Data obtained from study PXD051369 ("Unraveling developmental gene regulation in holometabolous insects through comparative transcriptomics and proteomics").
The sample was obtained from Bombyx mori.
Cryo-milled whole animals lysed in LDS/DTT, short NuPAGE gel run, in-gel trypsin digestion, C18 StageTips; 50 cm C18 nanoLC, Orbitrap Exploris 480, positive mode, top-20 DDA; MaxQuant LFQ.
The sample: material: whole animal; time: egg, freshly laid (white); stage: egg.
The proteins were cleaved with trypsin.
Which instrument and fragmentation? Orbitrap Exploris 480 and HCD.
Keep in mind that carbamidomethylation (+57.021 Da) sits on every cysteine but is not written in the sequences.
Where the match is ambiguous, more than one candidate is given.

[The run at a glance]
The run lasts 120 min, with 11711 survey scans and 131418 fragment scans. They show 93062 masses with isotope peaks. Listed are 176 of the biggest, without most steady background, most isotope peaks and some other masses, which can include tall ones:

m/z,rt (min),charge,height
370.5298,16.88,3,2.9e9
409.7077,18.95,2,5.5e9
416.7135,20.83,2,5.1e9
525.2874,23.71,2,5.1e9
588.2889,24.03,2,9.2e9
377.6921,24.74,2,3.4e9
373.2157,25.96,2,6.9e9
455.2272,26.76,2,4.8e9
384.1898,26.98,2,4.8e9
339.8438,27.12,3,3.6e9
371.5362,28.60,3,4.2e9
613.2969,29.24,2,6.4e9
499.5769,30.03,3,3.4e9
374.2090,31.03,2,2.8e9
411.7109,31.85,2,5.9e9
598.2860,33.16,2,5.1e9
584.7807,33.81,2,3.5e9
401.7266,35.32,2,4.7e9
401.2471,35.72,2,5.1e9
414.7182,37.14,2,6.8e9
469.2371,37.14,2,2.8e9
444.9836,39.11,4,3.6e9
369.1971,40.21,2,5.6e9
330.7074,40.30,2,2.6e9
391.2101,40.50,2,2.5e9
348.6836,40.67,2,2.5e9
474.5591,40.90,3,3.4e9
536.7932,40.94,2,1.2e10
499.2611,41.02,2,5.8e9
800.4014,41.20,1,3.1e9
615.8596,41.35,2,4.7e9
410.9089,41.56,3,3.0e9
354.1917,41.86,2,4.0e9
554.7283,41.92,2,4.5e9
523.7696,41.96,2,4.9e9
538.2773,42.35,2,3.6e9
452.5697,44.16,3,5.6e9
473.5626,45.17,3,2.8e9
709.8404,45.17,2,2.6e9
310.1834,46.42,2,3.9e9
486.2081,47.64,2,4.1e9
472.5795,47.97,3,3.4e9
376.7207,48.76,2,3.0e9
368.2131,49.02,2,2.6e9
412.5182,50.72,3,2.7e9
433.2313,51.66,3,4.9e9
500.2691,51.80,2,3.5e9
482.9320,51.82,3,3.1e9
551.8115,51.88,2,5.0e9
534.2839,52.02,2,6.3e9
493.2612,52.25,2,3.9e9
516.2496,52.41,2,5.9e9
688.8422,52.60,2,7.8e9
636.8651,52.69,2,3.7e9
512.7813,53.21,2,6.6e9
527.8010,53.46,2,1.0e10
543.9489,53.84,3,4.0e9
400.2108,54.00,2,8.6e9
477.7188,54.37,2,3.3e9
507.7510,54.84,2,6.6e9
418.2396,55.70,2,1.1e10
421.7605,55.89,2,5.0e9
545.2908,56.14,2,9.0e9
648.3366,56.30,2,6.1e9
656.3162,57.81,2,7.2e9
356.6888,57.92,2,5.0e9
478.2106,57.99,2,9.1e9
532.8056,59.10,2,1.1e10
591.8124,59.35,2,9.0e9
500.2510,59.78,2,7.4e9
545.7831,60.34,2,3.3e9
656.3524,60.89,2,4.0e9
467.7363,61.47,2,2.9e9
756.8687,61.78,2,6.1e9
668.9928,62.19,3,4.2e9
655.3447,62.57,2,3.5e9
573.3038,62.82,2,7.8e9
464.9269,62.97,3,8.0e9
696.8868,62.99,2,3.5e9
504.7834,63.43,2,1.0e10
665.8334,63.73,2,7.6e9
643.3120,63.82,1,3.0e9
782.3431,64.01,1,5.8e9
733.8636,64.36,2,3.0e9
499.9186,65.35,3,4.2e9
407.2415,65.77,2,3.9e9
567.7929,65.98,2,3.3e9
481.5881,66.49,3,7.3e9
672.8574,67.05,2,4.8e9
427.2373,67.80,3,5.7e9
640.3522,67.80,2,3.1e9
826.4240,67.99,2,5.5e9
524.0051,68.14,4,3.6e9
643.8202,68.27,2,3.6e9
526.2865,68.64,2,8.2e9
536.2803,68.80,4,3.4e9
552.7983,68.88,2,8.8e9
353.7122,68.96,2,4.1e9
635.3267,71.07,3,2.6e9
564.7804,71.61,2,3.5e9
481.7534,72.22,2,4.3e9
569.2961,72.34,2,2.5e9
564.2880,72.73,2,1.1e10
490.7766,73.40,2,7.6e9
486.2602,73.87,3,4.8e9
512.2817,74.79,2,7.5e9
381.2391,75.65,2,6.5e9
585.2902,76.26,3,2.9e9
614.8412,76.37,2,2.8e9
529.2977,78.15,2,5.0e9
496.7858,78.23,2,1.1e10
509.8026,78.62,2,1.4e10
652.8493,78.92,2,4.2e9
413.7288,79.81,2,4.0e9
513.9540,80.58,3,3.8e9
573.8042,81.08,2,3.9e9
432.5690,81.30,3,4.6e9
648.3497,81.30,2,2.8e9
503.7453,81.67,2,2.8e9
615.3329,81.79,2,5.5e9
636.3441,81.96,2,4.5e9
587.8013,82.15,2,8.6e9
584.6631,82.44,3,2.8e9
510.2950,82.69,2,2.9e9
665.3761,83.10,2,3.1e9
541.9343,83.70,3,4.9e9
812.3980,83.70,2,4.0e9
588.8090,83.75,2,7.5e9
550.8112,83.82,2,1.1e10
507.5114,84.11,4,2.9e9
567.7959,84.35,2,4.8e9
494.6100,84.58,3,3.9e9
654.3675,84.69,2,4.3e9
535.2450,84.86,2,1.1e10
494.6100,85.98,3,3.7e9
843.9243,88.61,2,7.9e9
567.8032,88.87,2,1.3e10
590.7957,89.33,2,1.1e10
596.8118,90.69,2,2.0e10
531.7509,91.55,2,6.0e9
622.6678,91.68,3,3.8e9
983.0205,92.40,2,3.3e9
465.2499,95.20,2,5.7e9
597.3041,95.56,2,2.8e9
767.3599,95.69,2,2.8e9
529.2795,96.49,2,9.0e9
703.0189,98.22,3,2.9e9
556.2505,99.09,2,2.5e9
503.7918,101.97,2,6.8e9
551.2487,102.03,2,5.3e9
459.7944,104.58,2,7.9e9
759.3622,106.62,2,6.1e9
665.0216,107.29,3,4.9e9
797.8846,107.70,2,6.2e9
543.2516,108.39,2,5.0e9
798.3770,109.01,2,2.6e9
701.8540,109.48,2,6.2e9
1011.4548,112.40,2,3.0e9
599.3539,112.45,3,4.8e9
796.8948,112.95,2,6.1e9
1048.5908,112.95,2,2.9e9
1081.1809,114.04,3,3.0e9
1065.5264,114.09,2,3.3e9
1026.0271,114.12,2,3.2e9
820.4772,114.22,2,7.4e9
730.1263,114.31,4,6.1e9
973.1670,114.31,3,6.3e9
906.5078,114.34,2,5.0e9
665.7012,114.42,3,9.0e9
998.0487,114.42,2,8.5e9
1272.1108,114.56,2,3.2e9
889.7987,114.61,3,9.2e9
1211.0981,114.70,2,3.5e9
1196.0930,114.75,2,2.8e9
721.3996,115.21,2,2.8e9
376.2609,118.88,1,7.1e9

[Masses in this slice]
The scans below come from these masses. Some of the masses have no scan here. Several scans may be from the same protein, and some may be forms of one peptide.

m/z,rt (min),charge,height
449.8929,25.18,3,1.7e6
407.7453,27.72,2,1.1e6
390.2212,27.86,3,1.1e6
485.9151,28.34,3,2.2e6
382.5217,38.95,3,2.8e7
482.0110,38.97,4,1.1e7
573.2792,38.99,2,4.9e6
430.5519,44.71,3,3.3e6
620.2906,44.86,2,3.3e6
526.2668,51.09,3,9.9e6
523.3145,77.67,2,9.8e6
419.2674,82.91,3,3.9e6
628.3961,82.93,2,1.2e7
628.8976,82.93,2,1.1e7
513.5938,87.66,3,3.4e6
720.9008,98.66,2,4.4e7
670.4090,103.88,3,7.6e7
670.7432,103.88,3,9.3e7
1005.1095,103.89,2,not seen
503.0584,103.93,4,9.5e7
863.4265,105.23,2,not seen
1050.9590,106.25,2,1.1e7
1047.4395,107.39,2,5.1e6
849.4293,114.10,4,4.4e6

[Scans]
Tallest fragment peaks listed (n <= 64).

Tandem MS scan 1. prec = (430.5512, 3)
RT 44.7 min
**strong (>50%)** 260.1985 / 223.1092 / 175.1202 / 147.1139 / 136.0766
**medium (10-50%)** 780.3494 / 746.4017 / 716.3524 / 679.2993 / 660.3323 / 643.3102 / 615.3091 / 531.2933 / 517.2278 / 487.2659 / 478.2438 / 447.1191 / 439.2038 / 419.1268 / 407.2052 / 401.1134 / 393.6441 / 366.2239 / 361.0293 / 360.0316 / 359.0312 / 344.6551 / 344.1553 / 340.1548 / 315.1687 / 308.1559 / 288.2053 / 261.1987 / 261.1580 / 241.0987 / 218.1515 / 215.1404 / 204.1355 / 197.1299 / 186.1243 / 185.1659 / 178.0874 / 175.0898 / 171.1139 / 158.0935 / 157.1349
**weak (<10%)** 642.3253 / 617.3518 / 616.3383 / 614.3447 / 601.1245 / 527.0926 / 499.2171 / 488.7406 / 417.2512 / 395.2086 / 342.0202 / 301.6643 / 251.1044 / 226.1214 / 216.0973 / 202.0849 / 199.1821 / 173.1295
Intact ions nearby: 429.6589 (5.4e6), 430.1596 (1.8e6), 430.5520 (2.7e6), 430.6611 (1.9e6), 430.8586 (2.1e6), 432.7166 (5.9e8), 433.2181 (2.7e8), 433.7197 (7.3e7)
Assigned peaks: y1 175.12; y2 288.21; y4 531.29; y5 660.33; b2 186.12; y5-NH3 643.31; y1-NH3 158.09; b3 315.17; b5 517.23; y5-H2O 642.33; y3 417.25; b5-H2O 499.22
Candidate: GKEDSLENEIR
Confidence: 0.99

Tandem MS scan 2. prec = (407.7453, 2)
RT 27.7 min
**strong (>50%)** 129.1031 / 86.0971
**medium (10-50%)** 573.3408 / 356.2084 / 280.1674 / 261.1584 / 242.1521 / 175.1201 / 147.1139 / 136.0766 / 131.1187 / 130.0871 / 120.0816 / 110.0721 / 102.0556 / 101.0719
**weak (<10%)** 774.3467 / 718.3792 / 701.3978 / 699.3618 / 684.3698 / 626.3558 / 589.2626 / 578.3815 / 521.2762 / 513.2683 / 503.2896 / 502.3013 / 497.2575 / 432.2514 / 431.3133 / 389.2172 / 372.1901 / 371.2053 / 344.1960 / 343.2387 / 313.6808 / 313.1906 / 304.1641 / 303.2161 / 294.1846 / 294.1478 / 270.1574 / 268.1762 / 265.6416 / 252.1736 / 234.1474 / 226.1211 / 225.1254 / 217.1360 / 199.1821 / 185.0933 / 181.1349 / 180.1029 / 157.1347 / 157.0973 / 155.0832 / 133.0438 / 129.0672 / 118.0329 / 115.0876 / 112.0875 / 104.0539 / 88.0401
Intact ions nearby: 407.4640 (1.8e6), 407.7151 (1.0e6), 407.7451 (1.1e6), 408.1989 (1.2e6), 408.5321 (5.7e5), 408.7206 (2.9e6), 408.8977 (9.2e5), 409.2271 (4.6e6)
Assigned peaks: immonium L/I 86.10; y1-H2O 129.10; y1 147.11; y1-NH3 130.09; y5 573.34; b2 242.15; y2 261.16; immonium Q 101.07; y3-NH3 372.19; y6-NH3 684.37; y3 389.22; b2-NH3 225.13; y3-H2O 371.21; b3 313.19; y4 502.30; y6 701.40
Candidate: LQAIQNK
Confidence: 0.99

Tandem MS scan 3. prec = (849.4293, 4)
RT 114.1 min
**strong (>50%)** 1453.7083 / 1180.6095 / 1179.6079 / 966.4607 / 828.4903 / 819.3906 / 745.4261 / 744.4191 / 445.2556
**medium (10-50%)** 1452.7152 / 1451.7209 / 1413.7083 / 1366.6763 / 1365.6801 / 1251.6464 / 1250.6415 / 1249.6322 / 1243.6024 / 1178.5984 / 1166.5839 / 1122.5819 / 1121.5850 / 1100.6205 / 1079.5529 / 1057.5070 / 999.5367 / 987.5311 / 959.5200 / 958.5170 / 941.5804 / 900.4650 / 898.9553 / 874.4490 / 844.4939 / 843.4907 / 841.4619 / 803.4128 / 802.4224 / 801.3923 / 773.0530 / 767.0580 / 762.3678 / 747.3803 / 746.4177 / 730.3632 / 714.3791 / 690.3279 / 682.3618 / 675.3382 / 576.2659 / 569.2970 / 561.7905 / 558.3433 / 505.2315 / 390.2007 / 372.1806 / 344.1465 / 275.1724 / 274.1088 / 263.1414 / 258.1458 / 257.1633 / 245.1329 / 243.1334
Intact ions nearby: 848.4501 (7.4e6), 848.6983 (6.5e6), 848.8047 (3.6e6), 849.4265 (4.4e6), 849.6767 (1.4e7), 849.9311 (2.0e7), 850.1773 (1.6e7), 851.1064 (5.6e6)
Assigned peaks: y8 819.39; y9 966.46; y5 576.27; y2-NH3 258.15; y2 275.17; b9 900.47; b12 1243.60; b8 801.39; y3 390.20; y7 762.37; y2-H2O 257.16; y11 1166.58; y4 505.23; y6 675.34; b10 999.54; y10 1079.55; b14 1413.71; int VED 344.15; b7 730.36
Candidate: SVFTGHTAVVEDVAWHLLHESLFGSVADDQK
Confidence: 0.99

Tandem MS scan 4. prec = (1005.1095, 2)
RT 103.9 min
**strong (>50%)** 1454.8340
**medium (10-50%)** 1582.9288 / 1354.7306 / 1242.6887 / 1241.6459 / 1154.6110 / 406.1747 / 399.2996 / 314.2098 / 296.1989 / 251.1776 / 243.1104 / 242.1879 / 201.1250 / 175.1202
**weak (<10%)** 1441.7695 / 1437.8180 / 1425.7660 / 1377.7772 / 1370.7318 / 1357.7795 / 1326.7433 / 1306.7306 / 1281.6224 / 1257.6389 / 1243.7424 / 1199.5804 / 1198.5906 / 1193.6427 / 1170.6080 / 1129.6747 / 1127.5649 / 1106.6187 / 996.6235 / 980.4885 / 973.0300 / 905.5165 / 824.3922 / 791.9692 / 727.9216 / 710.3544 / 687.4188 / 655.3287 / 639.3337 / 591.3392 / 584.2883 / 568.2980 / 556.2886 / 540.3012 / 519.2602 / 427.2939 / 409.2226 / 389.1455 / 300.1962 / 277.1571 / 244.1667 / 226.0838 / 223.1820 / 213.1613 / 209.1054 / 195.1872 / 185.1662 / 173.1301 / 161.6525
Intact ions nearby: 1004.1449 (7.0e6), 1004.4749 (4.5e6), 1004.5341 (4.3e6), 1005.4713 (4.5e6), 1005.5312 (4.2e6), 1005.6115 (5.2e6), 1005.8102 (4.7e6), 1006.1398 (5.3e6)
Assigned peaks: y13 1454.83; b3-H2O 296.20; b3 314.21; int LK 242.19; b2 201.13; a4 399.30; y14 1582.93; b4 427.29; y14++ 791.97; y13++ 727.92; y10 1129.67; y13-NH3 1437.82; a2 173.13; y6 687.42; y12 1357.78
Candidate: ISLLKPDLTELVRPVTSK
Confidence: 0.90
Likely co-fragmented peptide: IVSM(ox)HALSPIVYMNYVR, charge 2, m/z 1005.02; its peaks: y1 175.12; b2 213.16; b3 300.20; b5 584.29; b6 655.33; y9 1154.61; y10 1241.65; y11 1354.73; y12 1425.77

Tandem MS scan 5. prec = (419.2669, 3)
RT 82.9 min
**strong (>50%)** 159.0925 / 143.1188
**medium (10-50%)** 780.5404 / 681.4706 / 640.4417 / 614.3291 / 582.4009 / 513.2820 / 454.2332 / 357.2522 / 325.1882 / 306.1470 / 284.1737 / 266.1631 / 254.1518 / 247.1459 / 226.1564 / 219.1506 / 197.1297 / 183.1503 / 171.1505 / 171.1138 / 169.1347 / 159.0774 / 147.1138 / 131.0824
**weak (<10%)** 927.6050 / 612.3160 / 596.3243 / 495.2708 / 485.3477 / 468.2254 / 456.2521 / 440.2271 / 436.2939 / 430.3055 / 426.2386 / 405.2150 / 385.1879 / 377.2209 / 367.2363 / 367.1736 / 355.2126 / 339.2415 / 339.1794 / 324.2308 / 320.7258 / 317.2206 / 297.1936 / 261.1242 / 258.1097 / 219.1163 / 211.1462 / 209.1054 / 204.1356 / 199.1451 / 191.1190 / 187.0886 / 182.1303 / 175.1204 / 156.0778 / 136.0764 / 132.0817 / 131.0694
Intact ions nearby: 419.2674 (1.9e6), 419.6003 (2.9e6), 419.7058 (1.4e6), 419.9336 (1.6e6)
Assigned peaks: a2 143.12; y5 582.40; y3 357.25; int SAF 306.15; y6 681.47; y1 147.11; b2 171.11; y7 780.54; int SAFV 405.22; y8 927.61; y4 485.35; y3-H2O 339.24; int PKPI 436.29
Candidate: GISAFVVPKPIK
Confidence: 0.99

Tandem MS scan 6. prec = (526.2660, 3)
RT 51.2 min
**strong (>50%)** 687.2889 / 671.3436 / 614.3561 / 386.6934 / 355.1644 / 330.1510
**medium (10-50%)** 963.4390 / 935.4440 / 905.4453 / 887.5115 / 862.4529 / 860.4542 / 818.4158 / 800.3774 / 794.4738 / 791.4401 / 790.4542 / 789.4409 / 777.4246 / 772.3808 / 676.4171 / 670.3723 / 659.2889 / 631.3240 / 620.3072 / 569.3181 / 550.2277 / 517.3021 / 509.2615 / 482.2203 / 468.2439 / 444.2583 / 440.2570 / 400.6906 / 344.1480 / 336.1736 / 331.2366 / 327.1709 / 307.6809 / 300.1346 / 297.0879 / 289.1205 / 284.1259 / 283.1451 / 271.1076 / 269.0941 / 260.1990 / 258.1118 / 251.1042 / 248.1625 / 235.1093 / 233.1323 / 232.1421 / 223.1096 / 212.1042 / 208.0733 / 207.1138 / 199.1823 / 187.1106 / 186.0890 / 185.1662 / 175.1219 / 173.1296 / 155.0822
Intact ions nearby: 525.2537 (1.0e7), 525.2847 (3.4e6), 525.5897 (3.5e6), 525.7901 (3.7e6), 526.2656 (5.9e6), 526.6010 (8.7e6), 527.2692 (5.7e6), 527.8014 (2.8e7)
Assigned peaks: b5 687.29; y6 614.36; int PGEA 355.16; b5++ 344.15; int PGE 284.13; b6++ 400.69; b6 800.38; b7 963.44; y7 777.42; y6++ 307.68; a6 772.38; y5 517.30; b4 550.23; a2 251.10; int GEA 258.11; b7++ 482.22; a7 935.44; y3 331.24; y2 260.20
Candidate: YDRDHLYPGEAIK
Confidence: 0.99

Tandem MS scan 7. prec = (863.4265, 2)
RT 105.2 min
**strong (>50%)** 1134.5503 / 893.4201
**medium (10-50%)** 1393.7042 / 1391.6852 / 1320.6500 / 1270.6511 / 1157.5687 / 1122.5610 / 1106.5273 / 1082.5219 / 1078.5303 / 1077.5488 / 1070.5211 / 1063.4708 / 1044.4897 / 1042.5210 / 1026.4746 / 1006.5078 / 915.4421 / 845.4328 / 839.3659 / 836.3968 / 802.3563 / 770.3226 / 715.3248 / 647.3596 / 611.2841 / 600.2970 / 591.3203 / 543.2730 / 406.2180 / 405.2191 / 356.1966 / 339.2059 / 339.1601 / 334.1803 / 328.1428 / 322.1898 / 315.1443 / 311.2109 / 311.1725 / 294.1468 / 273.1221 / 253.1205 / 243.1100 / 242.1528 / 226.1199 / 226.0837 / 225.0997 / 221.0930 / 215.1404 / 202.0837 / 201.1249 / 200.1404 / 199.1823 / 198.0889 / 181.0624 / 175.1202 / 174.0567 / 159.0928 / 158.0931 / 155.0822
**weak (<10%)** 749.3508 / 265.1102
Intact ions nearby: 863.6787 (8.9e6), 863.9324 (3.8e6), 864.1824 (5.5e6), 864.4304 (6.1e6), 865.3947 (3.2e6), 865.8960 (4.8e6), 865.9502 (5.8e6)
Assigned peaks: y11 1134.55; y8 893.42; y1 175.12; y12 1320.65; immonium W 159.09; y9 1006.51; b3 334.18; y10 1077.55; b2 221.09; y7 836.40; y13 1391.69; int GIA 242.15; y1-NH3 158.09; b4 405.22
Candidate: YGIAWGALGSAETCLR via the M+1 peak
Confidence: 0.90

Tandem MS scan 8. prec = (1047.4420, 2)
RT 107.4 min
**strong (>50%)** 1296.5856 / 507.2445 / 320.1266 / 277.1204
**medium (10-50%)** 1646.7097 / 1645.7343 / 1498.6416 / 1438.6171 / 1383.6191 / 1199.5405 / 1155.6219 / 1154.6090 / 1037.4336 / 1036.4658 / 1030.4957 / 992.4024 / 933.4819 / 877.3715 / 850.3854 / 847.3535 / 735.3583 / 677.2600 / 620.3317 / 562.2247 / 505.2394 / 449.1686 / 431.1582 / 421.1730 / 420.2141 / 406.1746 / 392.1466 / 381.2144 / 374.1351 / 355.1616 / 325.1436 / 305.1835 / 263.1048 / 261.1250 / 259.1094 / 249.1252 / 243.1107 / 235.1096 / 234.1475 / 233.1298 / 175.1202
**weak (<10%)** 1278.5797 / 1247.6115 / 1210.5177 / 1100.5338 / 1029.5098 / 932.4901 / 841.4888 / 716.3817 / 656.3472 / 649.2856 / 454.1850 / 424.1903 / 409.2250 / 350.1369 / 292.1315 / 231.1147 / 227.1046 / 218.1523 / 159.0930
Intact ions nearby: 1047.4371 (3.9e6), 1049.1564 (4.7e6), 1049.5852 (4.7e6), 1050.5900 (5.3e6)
Assigned peaks: y11 1296.59; int FE 277.12; y5 507.24; b3 320.13; y9 1036.47; y12 1383.62; y8 850.39; y13 1498.64; y7 735.36; b4 449.17; y6 620.33; y10 1199.54; int FE-CO 249.13; y3 305.18; int PYWDD 677.26; y14 1645.73; int DF 263.10; int DF-CO 235.11; y4 420.21; int PY-CO 233.13; a4 421.17; int DFE 392.15; int PY 261.13; b4-H2O 431.16; int FE-H2O 259.11; int DFE-H2O 374.14; a3 292.13; immonium W 159.09; y11-H2O 1278.58; int FEF 424.19; int FDS 350.14; y2 218.15
Candidate: GDFEFDSPYWDDISDSAK
Confidence: 0.99

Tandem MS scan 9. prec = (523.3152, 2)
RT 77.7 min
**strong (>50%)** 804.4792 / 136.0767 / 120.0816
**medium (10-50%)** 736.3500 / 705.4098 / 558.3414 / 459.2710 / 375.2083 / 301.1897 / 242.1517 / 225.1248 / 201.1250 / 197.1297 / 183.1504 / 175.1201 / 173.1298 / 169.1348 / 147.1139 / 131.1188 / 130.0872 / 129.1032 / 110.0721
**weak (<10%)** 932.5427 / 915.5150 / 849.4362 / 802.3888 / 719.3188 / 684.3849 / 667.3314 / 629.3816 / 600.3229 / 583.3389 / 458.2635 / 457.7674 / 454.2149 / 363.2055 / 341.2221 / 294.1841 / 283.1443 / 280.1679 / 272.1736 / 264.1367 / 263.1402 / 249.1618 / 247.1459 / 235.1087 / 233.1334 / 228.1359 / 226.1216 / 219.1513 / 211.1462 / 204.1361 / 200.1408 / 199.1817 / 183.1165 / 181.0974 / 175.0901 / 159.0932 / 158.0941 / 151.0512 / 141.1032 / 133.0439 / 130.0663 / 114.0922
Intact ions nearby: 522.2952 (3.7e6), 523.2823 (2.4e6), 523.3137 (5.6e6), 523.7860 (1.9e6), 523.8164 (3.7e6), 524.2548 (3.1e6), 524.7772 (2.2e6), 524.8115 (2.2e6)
Assigned peaks: immonium F 120.08; y7 804.48; y6 705.41; b2 242.15; y1 175.12; y5 558.34; y4 459.27; int QVF 375.21; b2-NH3 225.12; y8-NH3 915.52; y8 932.54; y8-NH3++ 458.26; y1-NH3 158.09; b3 341.22
Candidate: IQVFVANVR
Confidence: 0.99

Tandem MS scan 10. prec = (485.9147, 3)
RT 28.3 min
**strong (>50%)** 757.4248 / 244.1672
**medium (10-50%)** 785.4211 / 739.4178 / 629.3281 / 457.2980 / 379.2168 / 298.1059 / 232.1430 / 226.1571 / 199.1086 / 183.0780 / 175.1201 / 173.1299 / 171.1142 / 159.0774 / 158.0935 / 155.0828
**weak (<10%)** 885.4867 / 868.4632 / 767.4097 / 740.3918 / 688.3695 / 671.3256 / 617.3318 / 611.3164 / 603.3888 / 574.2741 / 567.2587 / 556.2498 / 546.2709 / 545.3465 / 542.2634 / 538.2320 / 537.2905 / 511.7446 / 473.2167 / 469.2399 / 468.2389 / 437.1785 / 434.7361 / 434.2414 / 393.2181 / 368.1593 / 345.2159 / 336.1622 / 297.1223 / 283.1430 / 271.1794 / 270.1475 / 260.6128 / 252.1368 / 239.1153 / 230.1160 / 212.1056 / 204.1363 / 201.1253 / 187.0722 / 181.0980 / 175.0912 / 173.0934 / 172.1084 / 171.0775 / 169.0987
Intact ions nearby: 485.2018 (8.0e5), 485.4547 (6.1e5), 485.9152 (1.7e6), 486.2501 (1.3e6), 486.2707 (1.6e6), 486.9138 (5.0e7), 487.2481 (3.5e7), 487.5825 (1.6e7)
Assigned peaks: y2 244.17; y8 785.42; a2 171.11; y12++ 629.33; y2-H2O 226.16; b2 199.11; y7 688.37; b2-H2O 181.10; b6 671.33; int PANSAT 542.26; b3-H2O 252.14; y8-H2O 767.41; y3 345.22; b3 270.15; b6++ 336.16; y6 617.33; int PAN 283.14; y8++ 393.22; int AYTH 473.22; b10-H2O++ 511.74
Candidate: PTAYTHPANSATPK
Confidence: 0.99

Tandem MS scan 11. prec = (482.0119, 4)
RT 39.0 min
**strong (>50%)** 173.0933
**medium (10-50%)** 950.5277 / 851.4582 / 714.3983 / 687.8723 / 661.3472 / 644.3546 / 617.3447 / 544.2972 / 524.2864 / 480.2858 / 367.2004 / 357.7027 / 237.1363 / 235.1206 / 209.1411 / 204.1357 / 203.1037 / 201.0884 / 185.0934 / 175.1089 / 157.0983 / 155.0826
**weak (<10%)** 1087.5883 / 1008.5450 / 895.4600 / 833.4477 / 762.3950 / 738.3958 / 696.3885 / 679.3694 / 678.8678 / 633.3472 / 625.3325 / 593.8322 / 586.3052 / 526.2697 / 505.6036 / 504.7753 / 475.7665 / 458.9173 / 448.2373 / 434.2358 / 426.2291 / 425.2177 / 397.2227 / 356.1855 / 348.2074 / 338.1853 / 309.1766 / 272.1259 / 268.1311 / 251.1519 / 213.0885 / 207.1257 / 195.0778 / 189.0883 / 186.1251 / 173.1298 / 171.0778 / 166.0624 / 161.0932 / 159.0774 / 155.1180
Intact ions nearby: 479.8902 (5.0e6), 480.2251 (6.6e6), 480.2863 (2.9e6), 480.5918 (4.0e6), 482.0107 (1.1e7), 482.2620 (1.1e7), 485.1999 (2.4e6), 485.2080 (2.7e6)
Assigned peaks: nothing assigned
Candidate: unknown

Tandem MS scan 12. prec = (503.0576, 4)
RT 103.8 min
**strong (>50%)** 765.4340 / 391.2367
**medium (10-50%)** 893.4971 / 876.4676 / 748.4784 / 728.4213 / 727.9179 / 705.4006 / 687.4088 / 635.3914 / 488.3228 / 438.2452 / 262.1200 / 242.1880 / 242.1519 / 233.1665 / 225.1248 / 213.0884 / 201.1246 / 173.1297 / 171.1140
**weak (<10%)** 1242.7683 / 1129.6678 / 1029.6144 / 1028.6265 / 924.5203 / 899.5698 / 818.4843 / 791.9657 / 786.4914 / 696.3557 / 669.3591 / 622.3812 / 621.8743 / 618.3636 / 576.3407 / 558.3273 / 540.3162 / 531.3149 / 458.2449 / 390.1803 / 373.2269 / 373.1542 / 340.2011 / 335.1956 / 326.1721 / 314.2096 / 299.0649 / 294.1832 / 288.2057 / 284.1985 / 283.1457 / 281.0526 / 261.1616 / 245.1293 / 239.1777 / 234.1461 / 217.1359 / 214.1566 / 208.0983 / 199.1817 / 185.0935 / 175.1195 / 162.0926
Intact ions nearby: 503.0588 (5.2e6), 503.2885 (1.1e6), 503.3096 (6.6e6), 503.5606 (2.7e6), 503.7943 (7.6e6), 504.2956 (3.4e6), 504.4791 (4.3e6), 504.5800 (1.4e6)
Same neutral mass as scan 4, in a different charge state and at about the same time. The peaks in common include scan 4's b2, b3, y6, y10, y13++ and y14++.
Assigned peaks: a2 173.13; b2 201.12; y13++ M+1 728.42; y13++ 727.92; y6 687.41; y7 786.49; int PDL 326.17; y9 1028.63; y10 1129.67; y8 899.57; y2 234.15; y5 531.31; y3 335.20; y14++ 791.97; y11++ M+1 622.38; b3 314.21; y11++ 621.87; y11 1242.77
Candidate: ISLLKPDLTELVRPVTSK
Confidence: 0.99

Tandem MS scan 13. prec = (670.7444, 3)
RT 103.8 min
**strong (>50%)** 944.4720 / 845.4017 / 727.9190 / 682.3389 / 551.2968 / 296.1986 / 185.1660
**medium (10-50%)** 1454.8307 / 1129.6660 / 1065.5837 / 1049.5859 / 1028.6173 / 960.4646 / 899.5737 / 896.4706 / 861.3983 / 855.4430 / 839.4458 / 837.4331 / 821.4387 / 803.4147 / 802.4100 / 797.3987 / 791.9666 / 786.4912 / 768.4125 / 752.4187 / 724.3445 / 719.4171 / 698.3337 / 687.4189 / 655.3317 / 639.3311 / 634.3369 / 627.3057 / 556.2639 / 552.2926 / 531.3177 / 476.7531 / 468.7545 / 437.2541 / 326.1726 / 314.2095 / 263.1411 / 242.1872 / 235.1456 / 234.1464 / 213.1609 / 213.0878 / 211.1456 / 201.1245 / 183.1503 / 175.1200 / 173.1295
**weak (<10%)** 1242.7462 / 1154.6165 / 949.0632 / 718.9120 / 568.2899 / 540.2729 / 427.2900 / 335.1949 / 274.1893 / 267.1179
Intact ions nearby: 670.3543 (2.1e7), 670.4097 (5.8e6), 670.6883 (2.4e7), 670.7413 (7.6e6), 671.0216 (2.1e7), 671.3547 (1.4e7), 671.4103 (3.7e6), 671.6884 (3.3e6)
Assigned peaks: y13++ 727.92; b3-H2O 296.20; b2 201.12; b3 314.21; y14++ 791.97; y13 1454.83; a2 173.13; y2 234.15; y8 899.57; y6 687.42; y10 1129.67; y7 786.49; y9 1028.62; int PDLTE 556.26; int PDL 326.17; y5 531.32; y13-H2O++ M+1 719.42; y3 335.19; y13-H2O++ 718.91; b4 427.29; y11 1242.75
Candidate: ISLLKPDLTELVRPVTSK via the M+1 peak
Confidence: 0.99

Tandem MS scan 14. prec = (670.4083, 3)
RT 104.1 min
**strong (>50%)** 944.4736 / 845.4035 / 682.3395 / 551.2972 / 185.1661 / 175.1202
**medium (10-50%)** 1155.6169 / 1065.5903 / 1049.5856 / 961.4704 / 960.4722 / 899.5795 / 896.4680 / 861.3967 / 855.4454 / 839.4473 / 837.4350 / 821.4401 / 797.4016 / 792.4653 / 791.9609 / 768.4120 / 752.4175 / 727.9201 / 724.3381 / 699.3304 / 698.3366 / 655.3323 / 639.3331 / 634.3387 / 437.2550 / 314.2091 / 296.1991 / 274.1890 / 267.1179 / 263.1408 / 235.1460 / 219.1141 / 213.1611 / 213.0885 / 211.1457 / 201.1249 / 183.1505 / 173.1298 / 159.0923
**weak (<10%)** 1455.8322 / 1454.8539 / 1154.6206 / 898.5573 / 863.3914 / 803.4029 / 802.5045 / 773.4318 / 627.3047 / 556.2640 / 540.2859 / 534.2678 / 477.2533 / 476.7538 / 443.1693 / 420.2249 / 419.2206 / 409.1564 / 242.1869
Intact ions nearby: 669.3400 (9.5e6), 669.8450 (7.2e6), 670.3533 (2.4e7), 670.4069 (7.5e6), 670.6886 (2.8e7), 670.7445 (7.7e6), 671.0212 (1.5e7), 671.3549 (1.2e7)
The same neutral mass as scan 4, at another charge and at about the same time. Shared peaks include that scan's b2, b3, y13++ and y14++.
Assigned peaks: b3-H2O 296.20; y13++ 727.92; b2 201.12; y14++ M+1 792.47; b3 314.21; y8 899.58; y3-H2O++ 159.09; a2 173.13; y14++ 791.96
Candidate: ISLLKPDLTELVRPVTSK
Confidence: 0.90
Likely co-fragmented peptide: IVSMHALSPIVYM(ox)NYVR, charge 3, m/z 670.35; its peaks: y1 175.12; b2 213.16; y2 274.19; y3 437.26; y4 551.30; b6 639.33; y5 698.34; b7 752.42; b8 839.45; y6 861.40; y7 960.47; b10 1049.59

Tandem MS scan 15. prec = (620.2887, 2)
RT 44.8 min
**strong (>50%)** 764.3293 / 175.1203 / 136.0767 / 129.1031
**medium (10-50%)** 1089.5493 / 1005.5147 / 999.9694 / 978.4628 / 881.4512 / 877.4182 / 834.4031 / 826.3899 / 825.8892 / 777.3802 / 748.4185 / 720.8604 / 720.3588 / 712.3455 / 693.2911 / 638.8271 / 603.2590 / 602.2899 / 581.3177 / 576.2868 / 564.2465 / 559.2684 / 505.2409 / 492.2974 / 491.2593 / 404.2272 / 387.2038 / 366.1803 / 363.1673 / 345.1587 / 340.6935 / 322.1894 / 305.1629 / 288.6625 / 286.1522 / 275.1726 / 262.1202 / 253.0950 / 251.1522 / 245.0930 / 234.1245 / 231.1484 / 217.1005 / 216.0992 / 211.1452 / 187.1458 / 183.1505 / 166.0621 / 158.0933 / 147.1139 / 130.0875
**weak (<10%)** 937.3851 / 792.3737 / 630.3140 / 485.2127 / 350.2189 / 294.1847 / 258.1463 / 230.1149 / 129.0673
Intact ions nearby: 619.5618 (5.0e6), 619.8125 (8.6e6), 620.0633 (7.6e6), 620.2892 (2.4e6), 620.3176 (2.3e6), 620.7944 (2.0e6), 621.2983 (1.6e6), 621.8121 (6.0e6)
Assigned peaks: y1-H2O 129.10; y6 764.33; b2 262.12; y8 978.46; y1 147.11; y7 877.42; y5 693.29; y4 564.25; b3-H2O 345.16; y1-NH3 130.09; b2-NH3 245.09; b3 363.17; a2 234.12; y2 275.17; y2-NH3 258.15
Candidate: FNTLAECEQK
Confidence: 0.99

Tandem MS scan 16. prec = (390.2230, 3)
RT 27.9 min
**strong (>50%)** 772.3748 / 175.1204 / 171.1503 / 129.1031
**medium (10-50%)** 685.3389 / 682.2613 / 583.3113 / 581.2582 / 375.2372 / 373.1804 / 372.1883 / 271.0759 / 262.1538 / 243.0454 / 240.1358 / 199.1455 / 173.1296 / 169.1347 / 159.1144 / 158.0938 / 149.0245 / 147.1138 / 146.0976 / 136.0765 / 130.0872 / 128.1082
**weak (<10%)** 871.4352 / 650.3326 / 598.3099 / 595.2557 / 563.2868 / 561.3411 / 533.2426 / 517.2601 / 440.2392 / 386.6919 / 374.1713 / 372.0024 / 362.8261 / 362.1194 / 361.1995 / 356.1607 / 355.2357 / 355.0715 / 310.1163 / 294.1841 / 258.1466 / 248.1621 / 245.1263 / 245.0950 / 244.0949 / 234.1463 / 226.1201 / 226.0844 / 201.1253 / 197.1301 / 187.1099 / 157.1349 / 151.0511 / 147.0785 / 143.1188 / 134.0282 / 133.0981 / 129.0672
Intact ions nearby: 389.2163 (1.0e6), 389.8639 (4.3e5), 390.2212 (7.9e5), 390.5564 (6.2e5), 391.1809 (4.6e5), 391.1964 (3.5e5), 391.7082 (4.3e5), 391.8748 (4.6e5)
Assigned peaks: a2 171.15; y1 175.12; y7 772.37; b2 199.15; y6 685.34; y1-NH3 158.09; y7++ 386.69; y5 598.31; y3 440.24
Candidate: VVVVSSSAHQR
Confidence: 0.99

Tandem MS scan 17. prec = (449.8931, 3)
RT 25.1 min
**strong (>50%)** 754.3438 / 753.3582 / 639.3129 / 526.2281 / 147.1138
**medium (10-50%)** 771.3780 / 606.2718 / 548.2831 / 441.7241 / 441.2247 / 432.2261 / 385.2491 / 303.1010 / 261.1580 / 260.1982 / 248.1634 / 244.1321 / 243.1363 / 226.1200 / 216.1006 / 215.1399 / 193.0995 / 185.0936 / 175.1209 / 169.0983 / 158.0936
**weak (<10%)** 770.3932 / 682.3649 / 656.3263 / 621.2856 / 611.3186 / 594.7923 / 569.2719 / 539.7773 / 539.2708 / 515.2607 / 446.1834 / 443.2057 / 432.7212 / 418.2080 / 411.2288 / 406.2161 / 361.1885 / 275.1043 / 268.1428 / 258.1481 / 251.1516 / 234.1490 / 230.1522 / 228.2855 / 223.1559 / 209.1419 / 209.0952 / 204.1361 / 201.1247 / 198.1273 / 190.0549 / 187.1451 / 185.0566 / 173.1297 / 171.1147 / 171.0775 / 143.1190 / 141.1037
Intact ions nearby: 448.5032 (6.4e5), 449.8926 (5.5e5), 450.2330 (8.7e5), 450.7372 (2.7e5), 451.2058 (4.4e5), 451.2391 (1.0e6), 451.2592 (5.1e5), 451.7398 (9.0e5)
Assigned peaks: nothing assigned
Candidate: unknown

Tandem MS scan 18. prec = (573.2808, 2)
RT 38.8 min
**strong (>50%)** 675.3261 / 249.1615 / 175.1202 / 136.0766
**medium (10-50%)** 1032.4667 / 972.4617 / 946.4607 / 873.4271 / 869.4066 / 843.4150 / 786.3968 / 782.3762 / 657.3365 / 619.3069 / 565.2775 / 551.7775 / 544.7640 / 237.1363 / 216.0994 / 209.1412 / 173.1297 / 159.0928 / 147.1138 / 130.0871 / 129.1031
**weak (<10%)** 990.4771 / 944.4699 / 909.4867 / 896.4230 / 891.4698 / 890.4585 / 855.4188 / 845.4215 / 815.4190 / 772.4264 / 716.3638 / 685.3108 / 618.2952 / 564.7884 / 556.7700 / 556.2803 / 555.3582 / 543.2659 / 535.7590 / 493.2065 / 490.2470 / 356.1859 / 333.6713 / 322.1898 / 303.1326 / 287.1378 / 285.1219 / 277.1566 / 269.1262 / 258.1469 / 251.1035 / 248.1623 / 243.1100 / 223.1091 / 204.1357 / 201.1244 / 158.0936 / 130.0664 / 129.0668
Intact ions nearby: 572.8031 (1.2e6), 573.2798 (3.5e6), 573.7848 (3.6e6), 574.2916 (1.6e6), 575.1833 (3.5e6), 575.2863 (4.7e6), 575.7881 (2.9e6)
Assigned peaks: immonium Y 136.08; a2 249.16; y7 869.41; y1-H2O 129.10; y1 147.11; y5 619.31; y1-NH3 130.09; y8 1032.47; y6 782.38; b2 277.16; y2 248.16; int SYNQ 493.21
Candidate: LYSYNQETK
Confidence: 0.99

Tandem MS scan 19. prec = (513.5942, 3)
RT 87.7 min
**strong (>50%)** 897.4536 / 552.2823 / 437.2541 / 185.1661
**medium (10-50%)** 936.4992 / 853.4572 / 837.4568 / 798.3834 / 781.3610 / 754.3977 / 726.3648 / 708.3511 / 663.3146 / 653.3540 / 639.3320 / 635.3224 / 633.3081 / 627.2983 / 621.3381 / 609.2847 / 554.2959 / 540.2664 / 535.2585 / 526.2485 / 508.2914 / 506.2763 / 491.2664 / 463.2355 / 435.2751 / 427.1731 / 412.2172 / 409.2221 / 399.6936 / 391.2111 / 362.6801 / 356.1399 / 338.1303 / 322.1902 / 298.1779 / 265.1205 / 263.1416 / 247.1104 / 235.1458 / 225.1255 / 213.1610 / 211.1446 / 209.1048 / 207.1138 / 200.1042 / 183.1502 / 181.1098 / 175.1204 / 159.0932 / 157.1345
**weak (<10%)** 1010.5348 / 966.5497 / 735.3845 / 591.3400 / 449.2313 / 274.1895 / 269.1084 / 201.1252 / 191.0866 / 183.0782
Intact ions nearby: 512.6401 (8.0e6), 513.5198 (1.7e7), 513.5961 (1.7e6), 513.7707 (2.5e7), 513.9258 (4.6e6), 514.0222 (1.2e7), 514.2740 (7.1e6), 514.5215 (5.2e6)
Assigned peaks: y7-NH3 798.38; y1 175.12; y7-NH3++ 399.69; b10++ 609.28; b6 781.36; b5++ 362.68; y3 435.28; y2 322.19; y5 621.34; a2 265.12
Candidate: YEM(ox)KRGHGELFR
Confidence: 0.40

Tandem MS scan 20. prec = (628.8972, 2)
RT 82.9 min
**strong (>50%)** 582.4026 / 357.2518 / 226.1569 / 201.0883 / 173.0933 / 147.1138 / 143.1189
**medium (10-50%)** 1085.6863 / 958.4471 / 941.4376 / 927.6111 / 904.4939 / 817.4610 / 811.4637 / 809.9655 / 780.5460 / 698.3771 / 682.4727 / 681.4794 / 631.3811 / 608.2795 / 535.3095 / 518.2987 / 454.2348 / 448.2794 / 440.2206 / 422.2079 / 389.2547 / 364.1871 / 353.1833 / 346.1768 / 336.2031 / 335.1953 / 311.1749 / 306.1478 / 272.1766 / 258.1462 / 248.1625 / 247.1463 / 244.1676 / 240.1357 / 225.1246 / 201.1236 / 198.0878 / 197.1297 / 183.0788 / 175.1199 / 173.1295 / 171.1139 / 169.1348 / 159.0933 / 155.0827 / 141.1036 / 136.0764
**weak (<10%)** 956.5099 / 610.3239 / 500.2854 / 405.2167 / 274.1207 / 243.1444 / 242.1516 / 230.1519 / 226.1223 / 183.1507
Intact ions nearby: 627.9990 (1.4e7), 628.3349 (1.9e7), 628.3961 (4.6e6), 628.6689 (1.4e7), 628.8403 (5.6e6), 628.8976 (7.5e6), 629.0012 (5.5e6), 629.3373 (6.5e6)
Assigned peaks: a2 143.12; y5 582.40; y1 147.11; y3 357.25; b3-H2O 240.14; y6 681.48; b2 171.11; y7 780.55; y8 927.61; b4-H2O 311.17; b3 258.15; int SAF 306.15; y10 1085.69; int SAFV 405.22; a3 230.15
Candidate: GISAFVVPKPIK via the M+1 peak
Confidence: 0.99

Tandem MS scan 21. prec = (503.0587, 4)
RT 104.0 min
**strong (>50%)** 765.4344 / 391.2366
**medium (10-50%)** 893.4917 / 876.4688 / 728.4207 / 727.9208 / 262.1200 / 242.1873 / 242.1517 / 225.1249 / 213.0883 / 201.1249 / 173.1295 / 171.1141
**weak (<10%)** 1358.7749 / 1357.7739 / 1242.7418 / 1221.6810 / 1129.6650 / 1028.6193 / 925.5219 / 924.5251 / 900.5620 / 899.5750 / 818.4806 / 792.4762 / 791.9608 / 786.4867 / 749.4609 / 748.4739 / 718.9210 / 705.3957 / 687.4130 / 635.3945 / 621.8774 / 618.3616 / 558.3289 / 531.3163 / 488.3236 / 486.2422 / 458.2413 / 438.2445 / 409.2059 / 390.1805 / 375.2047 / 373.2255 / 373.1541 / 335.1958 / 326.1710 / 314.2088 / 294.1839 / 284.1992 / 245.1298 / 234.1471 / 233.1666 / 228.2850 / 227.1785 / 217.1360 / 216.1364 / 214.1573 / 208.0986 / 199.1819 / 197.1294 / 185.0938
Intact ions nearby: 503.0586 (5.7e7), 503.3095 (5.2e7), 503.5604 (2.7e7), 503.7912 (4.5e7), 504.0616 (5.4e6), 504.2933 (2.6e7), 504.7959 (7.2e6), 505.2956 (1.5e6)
Same neutral mass as scan 4, in a different charge state and at about the same time. Shared peaks include scan 4's b2, b3, y6, y10, y12, y13++ and y14++.
Assigned peaks: a2 173.13; b2 201.12; y13++ M+1 728.42; y13++ 727.92; y2 234.15; int PDL 326.17; y10 1129.67; y7 786.49; y6 687.41; y9 1028.62; y8 899.58; y5 531.32; y3 335.20; y11++ 621.88; y12 M+1 1358.77; y12 1357.77; y2-H2O 216.14; b3 314.21; y14++ 791.96; y11 1242.74; y13-H2O++ 718.92; b7-H2O 749.46
Candidate: ISLLKPDLTELVRPVTSK
Confidence: 0.99

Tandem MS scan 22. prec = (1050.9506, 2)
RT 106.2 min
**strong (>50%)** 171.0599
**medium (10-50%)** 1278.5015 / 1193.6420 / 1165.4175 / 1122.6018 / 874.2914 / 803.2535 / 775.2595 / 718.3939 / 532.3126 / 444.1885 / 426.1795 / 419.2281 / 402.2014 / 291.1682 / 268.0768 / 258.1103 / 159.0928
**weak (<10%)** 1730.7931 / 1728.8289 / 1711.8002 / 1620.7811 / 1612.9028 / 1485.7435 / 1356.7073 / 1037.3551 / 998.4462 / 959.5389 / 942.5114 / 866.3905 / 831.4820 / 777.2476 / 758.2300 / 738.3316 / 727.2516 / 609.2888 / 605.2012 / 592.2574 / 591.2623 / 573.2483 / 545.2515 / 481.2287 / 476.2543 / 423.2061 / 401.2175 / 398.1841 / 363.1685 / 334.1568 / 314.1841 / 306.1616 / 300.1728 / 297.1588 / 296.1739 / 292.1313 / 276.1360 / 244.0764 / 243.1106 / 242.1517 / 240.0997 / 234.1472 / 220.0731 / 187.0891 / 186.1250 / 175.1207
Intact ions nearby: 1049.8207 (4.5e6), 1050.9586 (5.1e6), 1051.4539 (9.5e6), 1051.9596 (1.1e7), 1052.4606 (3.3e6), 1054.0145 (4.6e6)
Assigned peaks: nothing assigned
Candidate: no confident match

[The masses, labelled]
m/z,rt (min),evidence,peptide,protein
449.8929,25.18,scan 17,unknown,-
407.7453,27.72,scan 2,LQAIQNK,"Short-chain specific acyl-CoA dehydrogenase, mitochondrial (A0A8R1WHD0)"
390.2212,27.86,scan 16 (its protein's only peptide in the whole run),VVVVSSSAHQR,Retinol dehydrogenase 13-like (A0A8R1WH10) (rests on one peptide)
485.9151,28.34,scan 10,PTAYTHPANSATPK,Vitelline membrane associated protein P30 (Q8WSJ1)
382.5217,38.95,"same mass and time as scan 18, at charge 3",LYSYNQETK,CI-fb
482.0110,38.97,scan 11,unknown,-
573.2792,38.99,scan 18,LYSYNQETK,CI-fb
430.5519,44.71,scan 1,GKEDSLENEIR,Protein kinase domain-containing protein (A0A8R2AMK9)
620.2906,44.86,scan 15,FNTLAECEQK,CI-fb
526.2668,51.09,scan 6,YDRDHLYPGEAIK,"Short-chain specific acyl-CoA dehydrogenase, mitochondrial (A0A8R1WHD0)"
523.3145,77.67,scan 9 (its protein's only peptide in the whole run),IQVFVANVR,Protein regulator of cytokinesis 1 (A0A8R1WI62) (rests on one peptide)
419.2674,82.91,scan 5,GISAFVVPKPIK,"Short-chain specific acyl-CoA dehydrogenase, mitochondrial (A0A8R1WHD0)"
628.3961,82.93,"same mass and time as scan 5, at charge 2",GISAFVVPKPIK,"Short-chain specific acyl-CoA dehydrogenase, mitochondrial (A0A8R1WHD0)"
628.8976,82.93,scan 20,GISAFVVPKPIK via the M+1 peak,"Short-chain specific acyl-CoA dehydrogenase, mitochondrial (A0A8R1WHD0)"
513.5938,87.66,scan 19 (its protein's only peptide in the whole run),YEM(ox)KRGHGELFR (only a guess),"Fat-like cadherin-related tumor suppressor homolog (A0A8R2M0D8), if the peptide is right (rests on one peptide)"
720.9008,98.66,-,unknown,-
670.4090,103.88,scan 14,ISLLKPDLTELVRPVTSK,Vitelline membrane associated protein P30 (Q8WSJ1)
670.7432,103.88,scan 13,ISLLKPDLTELVRPVTSK via the M+1 peak,Vitelline membrane associated protein P30 (Q8WSJ1)
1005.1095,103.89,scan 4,ISLLKPDLTELVRPVTSK,Vitelline membrane associated protein P30 (Q8WSJ1)
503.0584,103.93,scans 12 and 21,ISLLKPDLTELVRPVTSK,Vitelline membrane associated protein P30 (Q8WSJ1)
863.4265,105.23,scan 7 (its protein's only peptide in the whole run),YGIAWGALGSAETCLR via the M+1 peak,glutaryl-CoA dehydrogenase (ETF) (A0A8R2AUB7) (rests on one peptide)
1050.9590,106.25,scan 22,unknown,-
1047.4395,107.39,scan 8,GDFEFDSPYWDDISDSAK,Protein kinase domain-containing protein (A0A8R2AMK9)
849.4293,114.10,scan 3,SVFTGHTAVVEDVAWHLLHESLFGSVADDQK,Histone-binding protein RBBP4-like N-terminal domain-containing protein (A0A8R2M7K3)

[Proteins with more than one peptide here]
- Scans 1 and 8: 2 peptides of Protein kinase domain-containing protein (101744568, A0A8R2AMK9). These scans cover residues 68-78 and 256-273 of its 360 residues.
- Scans 2, 5, 6 and 20: 3 peptides of Short-chain specific acyl-CoA dehydrogenase, mitochondrial (101743734, A0A8R1WHD0). These scans cover residues 55-67, 204-215 and 302-308 of its 408 residues.
- Scans 4, 10, 12, 13, 14 and 21: 2 peptides of Vitelline membrane associated protein P30 (Q8WSJ1). These scans cover residues 140-171 of its 272 residues.
- Scans 15 and 18: 2 peptides of Chymotrypsin inhibitor fb (CI-fb, Q5MBP2). These scans cover residues 48-56 and 73-82 of its 85 residues.